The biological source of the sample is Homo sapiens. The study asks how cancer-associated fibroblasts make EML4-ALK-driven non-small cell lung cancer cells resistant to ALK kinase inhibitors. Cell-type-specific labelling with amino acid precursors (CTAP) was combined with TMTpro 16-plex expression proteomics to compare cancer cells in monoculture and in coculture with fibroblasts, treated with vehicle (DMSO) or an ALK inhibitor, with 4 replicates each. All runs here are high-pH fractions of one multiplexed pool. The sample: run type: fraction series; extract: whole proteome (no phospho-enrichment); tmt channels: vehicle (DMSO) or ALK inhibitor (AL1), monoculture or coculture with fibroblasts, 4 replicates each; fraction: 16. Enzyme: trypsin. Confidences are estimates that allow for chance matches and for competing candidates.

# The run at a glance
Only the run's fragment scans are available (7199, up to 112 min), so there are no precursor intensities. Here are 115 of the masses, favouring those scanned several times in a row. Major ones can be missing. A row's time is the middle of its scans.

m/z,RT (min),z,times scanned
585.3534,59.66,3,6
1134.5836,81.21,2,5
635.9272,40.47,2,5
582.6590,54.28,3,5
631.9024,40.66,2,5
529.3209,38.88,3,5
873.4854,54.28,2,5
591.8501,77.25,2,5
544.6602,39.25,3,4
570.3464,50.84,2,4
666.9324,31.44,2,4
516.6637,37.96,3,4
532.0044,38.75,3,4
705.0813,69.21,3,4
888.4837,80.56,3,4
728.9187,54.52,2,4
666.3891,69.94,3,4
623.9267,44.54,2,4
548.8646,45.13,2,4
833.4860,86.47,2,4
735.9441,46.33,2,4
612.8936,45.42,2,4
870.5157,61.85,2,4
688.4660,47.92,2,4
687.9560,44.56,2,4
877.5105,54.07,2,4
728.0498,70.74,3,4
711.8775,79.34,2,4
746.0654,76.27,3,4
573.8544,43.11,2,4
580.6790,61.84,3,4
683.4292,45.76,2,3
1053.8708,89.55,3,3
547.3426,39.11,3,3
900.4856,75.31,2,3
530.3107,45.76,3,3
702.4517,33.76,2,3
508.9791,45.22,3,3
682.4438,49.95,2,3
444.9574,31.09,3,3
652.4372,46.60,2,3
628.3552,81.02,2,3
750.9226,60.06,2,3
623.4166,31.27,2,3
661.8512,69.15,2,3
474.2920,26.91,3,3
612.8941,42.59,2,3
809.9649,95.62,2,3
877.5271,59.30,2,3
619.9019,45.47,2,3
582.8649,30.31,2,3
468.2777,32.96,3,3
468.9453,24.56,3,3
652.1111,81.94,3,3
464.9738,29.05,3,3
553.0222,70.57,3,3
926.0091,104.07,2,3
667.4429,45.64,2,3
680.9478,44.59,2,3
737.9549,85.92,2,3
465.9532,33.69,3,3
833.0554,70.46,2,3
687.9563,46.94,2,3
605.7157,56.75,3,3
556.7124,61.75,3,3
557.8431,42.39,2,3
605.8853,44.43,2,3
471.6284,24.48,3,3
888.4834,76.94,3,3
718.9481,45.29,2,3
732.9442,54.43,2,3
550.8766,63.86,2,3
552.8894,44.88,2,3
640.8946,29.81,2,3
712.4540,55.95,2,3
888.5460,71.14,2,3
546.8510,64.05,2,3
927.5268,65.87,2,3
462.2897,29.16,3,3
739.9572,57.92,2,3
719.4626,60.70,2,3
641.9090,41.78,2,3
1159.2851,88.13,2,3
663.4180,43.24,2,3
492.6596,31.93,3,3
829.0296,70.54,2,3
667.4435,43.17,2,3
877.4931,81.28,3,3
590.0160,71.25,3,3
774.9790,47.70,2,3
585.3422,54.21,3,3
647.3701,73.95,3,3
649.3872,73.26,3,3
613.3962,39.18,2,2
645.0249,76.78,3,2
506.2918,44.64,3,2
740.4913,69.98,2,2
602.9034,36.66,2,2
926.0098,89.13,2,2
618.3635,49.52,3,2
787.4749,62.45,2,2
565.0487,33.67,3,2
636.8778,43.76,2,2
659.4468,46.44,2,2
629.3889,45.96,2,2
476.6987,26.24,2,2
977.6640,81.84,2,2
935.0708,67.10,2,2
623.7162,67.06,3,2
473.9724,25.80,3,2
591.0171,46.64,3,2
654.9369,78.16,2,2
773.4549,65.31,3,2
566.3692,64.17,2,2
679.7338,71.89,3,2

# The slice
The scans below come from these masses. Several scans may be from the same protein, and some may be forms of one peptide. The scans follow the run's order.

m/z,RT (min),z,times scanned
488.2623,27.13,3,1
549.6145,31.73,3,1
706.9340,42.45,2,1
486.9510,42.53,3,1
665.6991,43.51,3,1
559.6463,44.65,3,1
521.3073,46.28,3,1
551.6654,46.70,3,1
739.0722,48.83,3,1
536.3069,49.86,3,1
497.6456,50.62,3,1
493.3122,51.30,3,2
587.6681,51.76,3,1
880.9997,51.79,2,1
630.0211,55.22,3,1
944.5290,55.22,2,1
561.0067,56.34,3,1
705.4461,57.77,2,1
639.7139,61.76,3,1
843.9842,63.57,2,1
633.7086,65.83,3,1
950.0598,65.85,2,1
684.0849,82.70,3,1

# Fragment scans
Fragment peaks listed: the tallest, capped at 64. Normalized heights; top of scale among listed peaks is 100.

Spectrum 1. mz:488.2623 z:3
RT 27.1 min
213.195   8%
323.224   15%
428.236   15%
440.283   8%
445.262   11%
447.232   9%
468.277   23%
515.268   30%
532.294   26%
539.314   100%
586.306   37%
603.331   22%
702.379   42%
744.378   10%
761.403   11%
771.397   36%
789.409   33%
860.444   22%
Potential peptides:
#1 [TMTpro]-YAYSAASGGRR [0.99]
Assignments:
213.195   8% = ?
323.224   15% = ?
428.236   15% = y4-17
440.283   8% = a1
445.262   11% = y4
447.232   9% = ?
468.277   23% = b1
515.268   30% = y5-17
532.294   26% = y5
539.314   100% = b2
586.306   37% = y6-17
603.331   22% = y6
702.379   42% = b3
744.378   10% = y8-17
761.403   11% = y8
771.397   36% = b4-18
789.409   33% = b4
860.444   22% = b5

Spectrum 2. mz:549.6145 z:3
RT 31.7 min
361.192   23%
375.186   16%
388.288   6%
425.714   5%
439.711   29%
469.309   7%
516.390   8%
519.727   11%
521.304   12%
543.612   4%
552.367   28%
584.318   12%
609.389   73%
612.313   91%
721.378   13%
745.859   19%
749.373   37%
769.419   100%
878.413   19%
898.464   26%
Potential peptides:
#1 [TMTpro]-FC[Carbamidomethyl]HEC[Carbamidomethyl]GTK[TMTpro] [0.99]
Assignments:
361.192   23% = ?
375.186   16% = b3^2
388.288   6% = ?
425.714   5% = ?
439.711   29% = b4^2
469.309   7% = ?
516.390   8% = ?
519.727   11% = b5^2
521.304   12% = ?
543.612   4% = precursor-18^3
552.367   28% = y2
584.318   12% = a2
609.389   73% = y3
612.313   91% = b2
721.378   13% = a3
745.859   19% = ?
749.373   37% = b3
769.419   100% = y4
878.413   19% = b4
898.464   26% = y5

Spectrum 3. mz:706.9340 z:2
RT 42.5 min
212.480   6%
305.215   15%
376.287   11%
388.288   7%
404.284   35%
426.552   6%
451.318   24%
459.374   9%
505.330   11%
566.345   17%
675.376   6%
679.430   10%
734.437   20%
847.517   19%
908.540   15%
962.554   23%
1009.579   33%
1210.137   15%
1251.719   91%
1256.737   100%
Potential peptides:
#1 [TMTpro]-VTTQIDK[TMTpro] [0.99]
Assignments:
212.480   6% = ?
305.215   15% = tag ion
376.287   11% = a1
388.288   7% = ?
404.284   35% = b1
426.552   6% = ?
451.318   24% = y1
459.374   9% = ?
505.330   11% = b2
566.345   17% = y2
675.376   6% = ?
679.430   10% = y3
734.437   20% = b4
847.517   19% = b5
908.540   15% = y5
962.554   23% = b6
1009.579   33% = y6
1210.137   15% = ?
1251.719   91% = ?
1256.737   100% = ?

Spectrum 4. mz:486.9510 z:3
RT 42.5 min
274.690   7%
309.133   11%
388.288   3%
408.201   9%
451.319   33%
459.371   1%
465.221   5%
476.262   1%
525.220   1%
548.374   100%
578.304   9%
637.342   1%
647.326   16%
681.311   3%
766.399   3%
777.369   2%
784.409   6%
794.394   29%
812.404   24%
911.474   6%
Potential peptides: no peptide assigned

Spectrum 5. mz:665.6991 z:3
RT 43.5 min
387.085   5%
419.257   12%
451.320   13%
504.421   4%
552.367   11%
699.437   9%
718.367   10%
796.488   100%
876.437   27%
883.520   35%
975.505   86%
Potential peptides:
#1 [TMTpro]-NPSDSAVHSPFTK[TMTpro] [0.99]
Assignments:
387.085   5% = ?
419.257   12% = b1
451.320   13% = y1
504.421   4% = ?
552.367   11% = y2
699.437   9% = y3
718.367   10% = b4
796.488   100% = y4
876.437   27% = b6
883.520   35% = y5
975.505   86% = b7

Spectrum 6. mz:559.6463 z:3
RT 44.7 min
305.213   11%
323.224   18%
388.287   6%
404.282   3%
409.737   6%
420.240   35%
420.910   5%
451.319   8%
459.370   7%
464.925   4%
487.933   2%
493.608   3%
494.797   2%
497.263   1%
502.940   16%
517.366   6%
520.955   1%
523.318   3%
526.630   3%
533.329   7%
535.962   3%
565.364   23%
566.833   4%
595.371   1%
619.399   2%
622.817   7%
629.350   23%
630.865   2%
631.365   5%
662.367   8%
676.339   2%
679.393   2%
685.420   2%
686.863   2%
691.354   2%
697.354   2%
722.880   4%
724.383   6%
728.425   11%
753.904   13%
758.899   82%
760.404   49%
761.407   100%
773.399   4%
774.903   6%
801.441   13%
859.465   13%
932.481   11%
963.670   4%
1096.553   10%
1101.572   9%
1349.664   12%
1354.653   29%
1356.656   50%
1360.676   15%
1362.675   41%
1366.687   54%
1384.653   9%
Potential peptides:
#1 [TMTpro]-DIERMYGGK[TMTpro] [0.99]
Assignments:
305.213   11% = tag ion
323.224   18% = ?
388.287   6% = ?
404.282   3% = ?
409.737   6% = b4^2
420.240   35% = b1
420.910   5% = ?
451.319   8% = y1
459.370   7% = ?
464.925   4% = ?
487.933   2% = ?
493.608   3% = ?
494.797   2% = ?
497.263   1% = ?
502.940   16% = ?
517.366   6% = ?
520.955   1% = ?
523.318   3% = ?
526.630   3% = ?
533.329   7% = b2
535.962   3% = ?
565.364   23% = y3
566.833   4% = ?
595.371   1% = ?
619.399   2% = ?
622.817   7% = ?
629.350   23% = y8^2
630.865   2% = ?
631.365   5% = ?
662.367   8% = b3
676.339   2% = ?
679.393   2% = ?
685.420   2% = ?
686.863   2% = ?
691.354   2% = ?
697.354   2% = ?
722.880   4% = ?
724.383   6% = ?
728.425   11% = y4
753.904   13% = ?
758.899   82% = ?
760.404   49% = ?
761.407   100% = ?
773.399   4% = ?
774.903   6% = ?
801.441   13% = b4-17
859.465   13% = y5
932.481   11% = b5-17
963.670   4% = ?
1096.553   10% = ?
1101.572   9% = ?
1349.664   12% = ?
1354.653   29% = ?
1356.656   50% = ?
1360.676   15% = ?
1362.675   41% = ?
1366.687   54% = ?
1384.653   9% = ?

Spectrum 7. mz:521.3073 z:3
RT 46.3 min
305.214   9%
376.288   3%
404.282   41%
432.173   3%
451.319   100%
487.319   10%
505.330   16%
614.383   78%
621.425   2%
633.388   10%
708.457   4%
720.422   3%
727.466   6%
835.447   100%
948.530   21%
Potential peptides:
#1 [TMTpro]-VTQSDLYK[TMTpro] [0.99]
Assignments:
305.214   9% = tag ion
376.288   3% = a1
404.282   41% = b1
432.173   3% = internal TQSD
451.319   100% = y1
487.319   10% = b2-18
505.330   16% = b2
614.383   78% = y2
621.425   2% = ?
633.388   10% = b3
708.457   4% = ?
720.422   3% = b4
727.466   6% = y3
835.447   100% = b5
948.530   21% = b6

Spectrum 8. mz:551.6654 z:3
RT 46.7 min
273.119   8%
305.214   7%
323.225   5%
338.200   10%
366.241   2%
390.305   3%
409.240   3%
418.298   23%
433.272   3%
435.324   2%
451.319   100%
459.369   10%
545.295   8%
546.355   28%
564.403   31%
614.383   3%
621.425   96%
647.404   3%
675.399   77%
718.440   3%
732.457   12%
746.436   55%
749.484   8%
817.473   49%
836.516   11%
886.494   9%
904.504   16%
Potential peptides:
#1 [TMTpro]-IQEAASQGLK[TMTpro] [0.99]
Assignments:
273.119   8% = internal SQG
305.214   7% = tag ion
323.225   5% = ?
338.200   10% = ?
366.241   2% = ?
390.305   3% = a1
409.240   3% = ?
418.298   23% = b1
433.272   3% = ?
435.324   2% = ?
451.319   100% = y1
459.369   10% = ?
545.295   8% = ?
546.355   28% = b2
564.403   31% = y2
614.383   3% = ?
621.425   96% = y3
647.404   3% = a3
675.399   77% = b3
718.440   3% = a4
732.457   12% = y4-17
746.436   55% = b4
749.484   8% = y4
817.473   49% = b5
836.516   11% = y5
886.494   9% = b6-18
904.504   16% = b6

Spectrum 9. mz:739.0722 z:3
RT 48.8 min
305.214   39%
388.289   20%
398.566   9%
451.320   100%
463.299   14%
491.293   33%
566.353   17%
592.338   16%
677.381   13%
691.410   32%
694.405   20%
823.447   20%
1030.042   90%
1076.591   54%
Potential peptides:
#1 [TMTpro]-WTVYREPGVEQDK[TMTpro] [0.99]
Assignments:
305.214   39% = tag ion
388.289   20% = ?
398.566   9% = ?
451.320   100% = y1
463.299   14% = a1
491.293   33% = b1
566.353   17% = ?
592.338   16% = b2
677.381   13% = y3-17
691.410   32% = b3
694.405   20% = y3
823.447   20% = y4
1030.042   90% = ?
1076.591   54% = y7

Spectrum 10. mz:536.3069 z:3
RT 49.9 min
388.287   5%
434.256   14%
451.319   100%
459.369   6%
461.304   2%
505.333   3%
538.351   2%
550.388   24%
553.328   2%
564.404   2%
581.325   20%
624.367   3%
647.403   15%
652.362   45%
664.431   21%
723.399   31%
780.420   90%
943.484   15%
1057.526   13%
Potential peptides:
#1 [TMTpro]-EFAAGYNVK[TMTpro] [0.99]
Assignments:
388.287   5% = ?
434.256   14% = b1
451.319   100% = y1
459.369   6% = ?
461.304   2% = ?
505.333   3% = ?
538.351   2% = ?
550.388   24% = y2
553.328   2% = a2
564.404   2% = ?
581.325   20% = b2
624.367   3% = a3
647.403   15% = y3-17
652.362   45% = b3
664.431   21% = y3
723.399   31% = b4
780.420   90% = b5
943.484   15% = b6
1057.526   13% = b7

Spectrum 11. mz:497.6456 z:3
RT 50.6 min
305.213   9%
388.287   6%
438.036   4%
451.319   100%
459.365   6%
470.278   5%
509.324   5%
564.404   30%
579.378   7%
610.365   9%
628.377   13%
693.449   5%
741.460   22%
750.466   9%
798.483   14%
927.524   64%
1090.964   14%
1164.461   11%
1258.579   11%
Potential peptides:
#1 RLGLSTLGELK[TMTpro] [0.99]
Assignments:
305.213   9% = tag ion
388.287   6% = ?
438.036   4% = ?
451.319   100% = y1
459.365   6% = ?
470.278   5% = ?
509.324   5% = ?
564.404   30% = y2
579.378   7% = ?
610.365   9% = b6-18
628.377   13% = b6
693.449   5% = y3
741.460   22% = b7
750.466   9% = y4
798.483   14% = b8
927.524   64% = b9
1090.964   14% = ?
1164.461   11% = ?
1258.579   11% = ?

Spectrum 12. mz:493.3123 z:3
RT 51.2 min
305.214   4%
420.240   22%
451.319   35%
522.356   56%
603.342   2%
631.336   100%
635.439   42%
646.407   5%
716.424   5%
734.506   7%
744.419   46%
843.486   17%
Potential peptides:
#1 [TMTpro]-DPNIVIAK[TMTpro] [0.99]
Assignments:
305.214   4% = tag ion
420.240   22% = b1
451.319   35% = y1
522.356   56% = y2
603.342   2% = a3
631.336   100% = b3
635.439   42% = y3
646.407   5% = ?
716.424   5% = a4
734.506   7% = y4
744.419   46% = b4
843.486   17% = b5

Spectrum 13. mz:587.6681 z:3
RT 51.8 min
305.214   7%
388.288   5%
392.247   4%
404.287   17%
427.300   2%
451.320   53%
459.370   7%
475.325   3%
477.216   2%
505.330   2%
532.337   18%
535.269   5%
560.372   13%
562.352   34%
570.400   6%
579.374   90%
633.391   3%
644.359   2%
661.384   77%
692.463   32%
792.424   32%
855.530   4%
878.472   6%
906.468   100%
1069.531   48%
Potential peptides:
#1 [TMTpro]-VQEMNYIQK[TMTpro] [0.99]
Assignments:
305.214   7% = tag ion
388.288   5% = ?
392.247   4% = ?
404.287   17% = b1
427.300   2% = ?
451.320   53% = y1
459.370   7% = ?
475.325   3% = ?
477.216   2% = ?
505.330   2% = ?
532.337   18% = b2
535.269   5% = ?
560.372   13% = ?
562.352   34% = y2-17
570.400   6% = ?
579.374   90% = y2
633.391   3% = a3
644.359   2% = b3-17
661.384   77% = b3
692.463   32% = y3
792.424   32% = b4
855.530   4% = y4
878.472   6% = a5
906.468   100% = b5
1069.531   48% = b6

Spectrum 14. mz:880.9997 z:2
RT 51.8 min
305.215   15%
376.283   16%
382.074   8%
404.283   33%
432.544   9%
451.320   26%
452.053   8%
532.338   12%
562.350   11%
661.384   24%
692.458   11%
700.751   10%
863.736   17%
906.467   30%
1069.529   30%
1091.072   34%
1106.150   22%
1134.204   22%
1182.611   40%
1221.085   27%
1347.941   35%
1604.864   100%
The same neutral mass as scan 13, at another charge and at about the same time. Shared peaks include scan 13's b1, b2, b3, b5, b6, y1 and y3.
Potential peptides:
#1 [TMTpro]-VQEMNYIQK[TMTpro] [0.99]
Assignments:
305.215   15% = tag ion
376.283   16% = a1
382.074   8% = ?
404.283   33% = b1
432.544   9% = ?
451.320   26% = y1
452.053   8% = ?
532.338   12% = b2
562.350   11% = y2-17
661.384   24% = b3
692.458   11% = y3
700.751   10% = ?
863.736   17% = ?
906.467   30% = b5
1069.529   30% = b6
1091.072   34% = ?
1106.150   22% = ?
1134.204   22% = ?
1182.611   40% = b7
1221.085   27% = ?
1347.941   35% = ?
1604.864   100% = ?

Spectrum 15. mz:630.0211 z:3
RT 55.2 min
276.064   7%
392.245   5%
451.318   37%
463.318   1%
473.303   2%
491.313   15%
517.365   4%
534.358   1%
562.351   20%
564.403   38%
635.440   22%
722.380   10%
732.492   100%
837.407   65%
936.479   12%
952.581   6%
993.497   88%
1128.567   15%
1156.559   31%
Potential peptides:
#1 [TMTpro]-SVAC[Carbamidomethyl]DVGYPALK[TMTpro] [0.99]
Assignments:
276.064   7% = internal C[Carbamidomethyl]D
392.245   5% = b1
451.318   37% = y1
463.318   1% = a2
473.303   2% = b2-18
491.313   15% = b2
517.365   4% = ?
534.358   1% = a3
562.351   20% = b3
564.403   38% = y2
635.440   22% = y3
722.380   10% = b4
732.492   100% = y4
837.407   65% = b5
936.479   12% = b6
952.581   6% = y6
993.497   88% = b7
1128.567   15% = a8
1156.559   31% = b8

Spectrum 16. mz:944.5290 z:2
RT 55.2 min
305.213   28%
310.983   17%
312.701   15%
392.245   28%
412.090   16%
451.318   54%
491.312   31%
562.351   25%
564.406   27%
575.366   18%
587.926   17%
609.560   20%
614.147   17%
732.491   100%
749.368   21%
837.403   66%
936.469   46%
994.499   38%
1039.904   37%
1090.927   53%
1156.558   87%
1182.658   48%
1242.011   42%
Same neutral mass as scan 15, at another charge and at about the same time. The peaks in common include scan 15's b2, b3, b5, b6, b8, y1, y2 and y4.
Potential peptides:
#1 [TMTpro]-SVAC[Carbamidomethyl]DVGYPALK[TMTpro] [0.99]
Assignments:
305.213   28% = tag ion
310.983   17% = ?
312.701   15% = ?
392.245   28% = b1
412.090   16% = ?
451.318   54% = y1
491.312   31% = b2
562.351   25% = b3
564.406   27% = y2
575.366   18% = ?
587.926   17% = ?
609.560   20% = ?
614.147   17% = ?
732.491   100% = y4
749.368   21% = ?
837.403   66% = b5
936.469   46% = b6
994.499   38% = ?
1039.904   37% = ?
1090.927   53% = ?
1156.558   87% = b8
1182.658   48% = ?
1242.011   42% = ?

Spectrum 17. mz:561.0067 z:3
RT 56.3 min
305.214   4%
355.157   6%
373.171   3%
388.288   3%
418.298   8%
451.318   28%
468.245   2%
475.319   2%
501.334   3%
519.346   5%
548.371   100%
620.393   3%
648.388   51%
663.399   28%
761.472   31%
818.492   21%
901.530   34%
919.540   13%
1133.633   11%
Potential peptides:
#1 [TMTpro]-LTELGTVDPK[TMTpro] [0.99]
Assignments:
305.214   4% = tag ion
355.157   6% = ?
373.171   3% = internal GTVD
388.288   3% = ?
418.298   8% = b1
451.318   28% = y1
468.245   2% = ?
475.319   2% = ?
501.334   3% = b2-18
519.346   5% = b2
548.371   100% = y2
620.393   3% = a3
648.388   51% = b3
663.399   28% = y3
761.472   31% = b4
818.492   21% = b5
901.530   34% = b6-18
919.540   13% = b6
1133.633   11% = b8

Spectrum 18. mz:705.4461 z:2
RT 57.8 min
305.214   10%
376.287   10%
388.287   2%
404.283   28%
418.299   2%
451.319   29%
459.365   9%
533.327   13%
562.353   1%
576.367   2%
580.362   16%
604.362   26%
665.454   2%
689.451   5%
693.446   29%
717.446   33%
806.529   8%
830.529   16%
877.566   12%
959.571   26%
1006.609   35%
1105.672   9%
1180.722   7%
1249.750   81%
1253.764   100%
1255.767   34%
Potential peptides:
#1 [TMTpro]-VEAILEK[TMTpro] [0.99]
Assignments:
305.214   10% = tag ion
376.287   10% = a1
388.287   2% = ?
404.283   28% = b1
418.299   2% = ?
451.319   29% = y1
459.365   9% = ?
533.327   13% = b2
562.353   1% = y2-18
576.367   2% = a3
580.362   16% = y2
604.362   26% = b3
665.454   2% = ?
689.451   5% = a4
693.446   29% = y3
717.446   33% = b4
806.529   8% = y4
830.529   16% = b5
877.566   12% = y5
959.571   26% = b6
1006.609   35% = y6
1105.672   9% = ?
1180.722   7% = ?
1249.750   81% = ?
1253.764   100% = ?
1255.767   34% = ?

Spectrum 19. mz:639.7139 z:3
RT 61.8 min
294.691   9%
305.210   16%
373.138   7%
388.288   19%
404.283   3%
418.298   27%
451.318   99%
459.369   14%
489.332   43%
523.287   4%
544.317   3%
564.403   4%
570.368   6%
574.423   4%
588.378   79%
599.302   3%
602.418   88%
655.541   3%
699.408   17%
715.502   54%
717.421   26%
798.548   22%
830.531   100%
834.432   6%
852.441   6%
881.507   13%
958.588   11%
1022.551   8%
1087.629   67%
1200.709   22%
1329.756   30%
Potential peptides:
#1 [TMTpro]-LAILDQELEHK[TMTpro] [0.99]
Assignments:
294.691   9% = y2^2
305.210   16% = ?
373.138   7% = internal DQE
388.288   19% = ?
404.283   3% = ?
418.298   27% = b1
451.318   99% = y1
459.369   14% = ?
489.332   43% = b2
523.287   4% = ?
544.317   3% = ?
564.403   4% = ?
570.368   6% = y2-18
574.423   4% = a3
588.378   79% = y2
599.302   3% = ?
602.418   88% = b3
655.541   3% = ?
699.408   17% = y3-18
715.502   54% = b4
717.421   26% = y3
798.548   22% = ?
830.531   100% = b5
834.432   6% = ?
852.441   6% = ?
881.507   13% = ?
958.588   11% = b6
1022.551   8% = ?
1087.629   67% = b7
1200.709   22% = b8
1329.756   30% = b9

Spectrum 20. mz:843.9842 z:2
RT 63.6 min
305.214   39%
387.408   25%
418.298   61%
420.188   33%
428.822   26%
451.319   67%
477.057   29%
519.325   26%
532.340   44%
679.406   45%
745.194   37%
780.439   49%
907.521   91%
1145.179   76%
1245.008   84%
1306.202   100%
Potential peptides:
#1 [TMTpro]-LNFLDEAEK[TMTpro] [0.80]
Assignments:
305.214   39% = tag ion
387.408   25% = ?
418.298   61% = b1
420.188   33% = ?
428.822   26% = ?
451.319   67% = y1
477.057   29% = ?
519.325   26% = ?
532.340   44% = b2
679.406   45% = b3
745.194   37% = ?
780.439   49% = y4
907.521   91% = b5
1145.179   76% = ?
1245.008   84% = ?
1306.202   100% = ?

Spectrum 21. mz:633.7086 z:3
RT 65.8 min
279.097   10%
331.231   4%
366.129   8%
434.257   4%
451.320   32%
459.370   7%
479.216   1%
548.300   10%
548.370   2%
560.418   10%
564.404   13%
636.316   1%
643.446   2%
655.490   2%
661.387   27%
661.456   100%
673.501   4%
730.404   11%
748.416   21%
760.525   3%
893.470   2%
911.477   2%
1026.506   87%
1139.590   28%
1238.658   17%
Potential peptides:
#1 [TMTpro]-ENLSYDLVPLK[TMTpro] [0.99]
Assignments:
279.097   10% = internal YD
331.231   4% = y3^2
366.129   8% = internal SYD
434.257   4% = b1
451.320   32% = y1
459.370   7% = ?
479.216   1% = internal LSYD
548.300   10% = b2
548.370   2% = ?
560.418   10% = ?
564.404   13% = y2
636.316   1% = ?
643.446   2% = y3-18
655.490   2% = ?
661.387   27% = b3
661.456   100% = y3
673.501   4% = ?
730.404   11% = b4-18
748.416   21% = b4
760.525   3% = y4
893.470   2% = b5-18
911.477   2% = b5
1026.506   87% = b6
1139.590   28% = b7
1238.658   17% = b8

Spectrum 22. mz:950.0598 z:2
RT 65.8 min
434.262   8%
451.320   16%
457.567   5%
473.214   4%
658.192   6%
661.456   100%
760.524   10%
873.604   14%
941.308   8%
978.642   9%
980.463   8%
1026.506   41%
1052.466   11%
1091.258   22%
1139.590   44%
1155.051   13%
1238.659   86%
The same neutral mass as scan 21, in a different charge state and at about the same time. Shared peaks include that scan's b1, b6, b7, b8, y1, y3 and y4.
Potential peptides:
#1 [TMTpro]-ENLSYDLVPLK[TMTpro] [0.99]
Assignments:
434.262   8% = b1
451.320   16% = y1
457.567   5% = ?
473.214   4% = ?
658.192   6% = ?
661.456   100% = y3
760.524   10% = y4
873.604   14% = y5
941.308   8% = ?
978.642   9% = ?
980.463   8% = ?
1026.506   41% = b6
1052.466   11% = ?
1091.258   22% = ?
1139.590   44% = b7
1155.051   13% = ?
1238.659   86% = b8

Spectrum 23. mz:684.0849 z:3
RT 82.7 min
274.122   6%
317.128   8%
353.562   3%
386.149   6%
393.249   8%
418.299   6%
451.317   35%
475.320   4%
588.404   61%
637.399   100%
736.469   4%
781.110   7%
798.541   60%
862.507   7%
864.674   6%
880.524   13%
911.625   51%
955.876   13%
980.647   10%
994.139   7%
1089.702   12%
Potential peptides:
#1 [TMTpro]-IGLPILC[Carbamidomethyl]VGSVWK[TMTpro] [0.99]
Assignments:
274.122   6% = internal LC[Carbamidomethyl]
317.128   8% = internal C[Carbamidomethyl]VG
353.562   3% = ?
386.149   6% = ?
393.249   8% = ?
418.299   6% = b1
451.317   35% = y1
475.320   4% = b2
588.404   61% = b3
637.399   100% = y2
736.469   4% = y3
781.110   7% = ?
798.541   60% = b5
862.507   7% = y5-18
864.674   6% = ?
880.524   13% = y5
911.625   51% = b6
955.876   13% = ?
980.647   10% = ?
994.139   7% = ?
1089.702   12% = ?

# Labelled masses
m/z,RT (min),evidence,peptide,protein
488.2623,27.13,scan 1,[TMTpro]-YAYSAASGGRR,ITGA2
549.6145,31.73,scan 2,[TMTpro]-FC[Carbamidomethyl]HEC[Carbamidomethyl]GTK[TMTpro],ZC2HC1A
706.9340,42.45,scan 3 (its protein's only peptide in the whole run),[TMTpro]-VTTQIDK[TMTpro],SLK (rests on one peptide)
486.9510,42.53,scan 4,unknown,-
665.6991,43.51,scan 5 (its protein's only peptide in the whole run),[TMTpro]-NPSDSAVHSPFTK[TMTpro],UBAP2L (rests on one peptide)
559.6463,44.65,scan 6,[TMTpro]-DIERMYGGK[TMTpro],ACSL4
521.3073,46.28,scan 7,[TMTpro]-VTQSDLYK[TMTpro],TPD52L2
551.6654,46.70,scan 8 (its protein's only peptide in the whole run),[TMTpro]-IQEAASQGLK[TMTpro],RFTN1 (rests on one peptide)
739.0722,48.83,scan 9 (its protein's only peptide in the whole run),[TMTpro]-WTVYREPGVEQDK[TMTpro],DCBLD2 (rests on one peptide)
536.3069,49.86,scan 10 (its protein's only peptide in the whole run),[TMTpro]-EFAAGYNVK[TMTpro],GPX4 (rests on one peptide)
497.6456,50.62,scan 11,RLGLSTLGELK[TMTpro],TPD52L2
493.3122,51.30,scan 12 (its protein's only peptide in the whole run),[TMTpro]-DPNIVIAK[TMTpro],PDIA3 (rests on one peptide)
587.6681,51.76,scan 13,[TMTpro]-VQEMNYIQK[TMTpro],ACSL4
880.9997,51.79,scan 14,[TMTpro]-VQEMNYIQK[TMTpro],ACSL4
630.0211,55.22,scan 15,[TMTpro]-SVAC[Carbamidomethyl]DVGYPALK[TMTpro],ITGA2
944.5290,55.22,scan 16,[TMTpro]-SVAC[Carbamidomethyl]DVGYPALK[TMTpro],ITGA2
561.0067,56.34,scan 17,[TMTpro]-LTELGTVDPK[TMTpro],IQGAP1
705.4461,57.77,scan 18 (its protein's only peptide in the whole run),[TMTpro]-VEAILEK[TMTpro],BAG3 (rests on one peptide)
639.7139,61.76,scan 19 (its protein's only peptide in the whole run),[TMTpro]-LAILDQELEHK[TMTpro],TP53BP1 (rests on one peptide)
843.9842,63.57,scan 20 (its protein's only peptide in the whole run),[TMTpro]-LNFLDEAEK[TMTpro] (uncertain),"EHBP1, if the peptide is right (rests on one peptide)"
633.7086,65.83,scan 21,[TMTpro]-ENLSYDLVPLK[TMTpro],HSPH1
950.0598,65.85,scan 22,[TMTpro]-ENLSYDLVPLK[TMTpro],HSPH1
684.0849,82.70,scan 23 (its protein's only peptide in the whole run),[TMTpro]-IGLPILC[Carbamidomethyl]VGSVWK[TMTpro],NAGK (rests on one peptide)

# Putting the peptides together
- Scans 1, 15 and 16: 2 peptides of Integrin alpha-2 (ITGA2, P17301). These scans cover residues 262-272 and 873-884 of its 1181 residues.
- Scans 6, 13 and 14: 2 peptides of Long-chain-fatty-acid--CoA ligase 4 (ACSL4, O60488). These scans cover residues 389-397 and 703-711 of its 711 residues.
- Scans 7 and 11: 2 peptides of Tumor protein D54 (TPD52L2, O43399). These scans cover residues 80-90 and 120-127 of its 206 residues.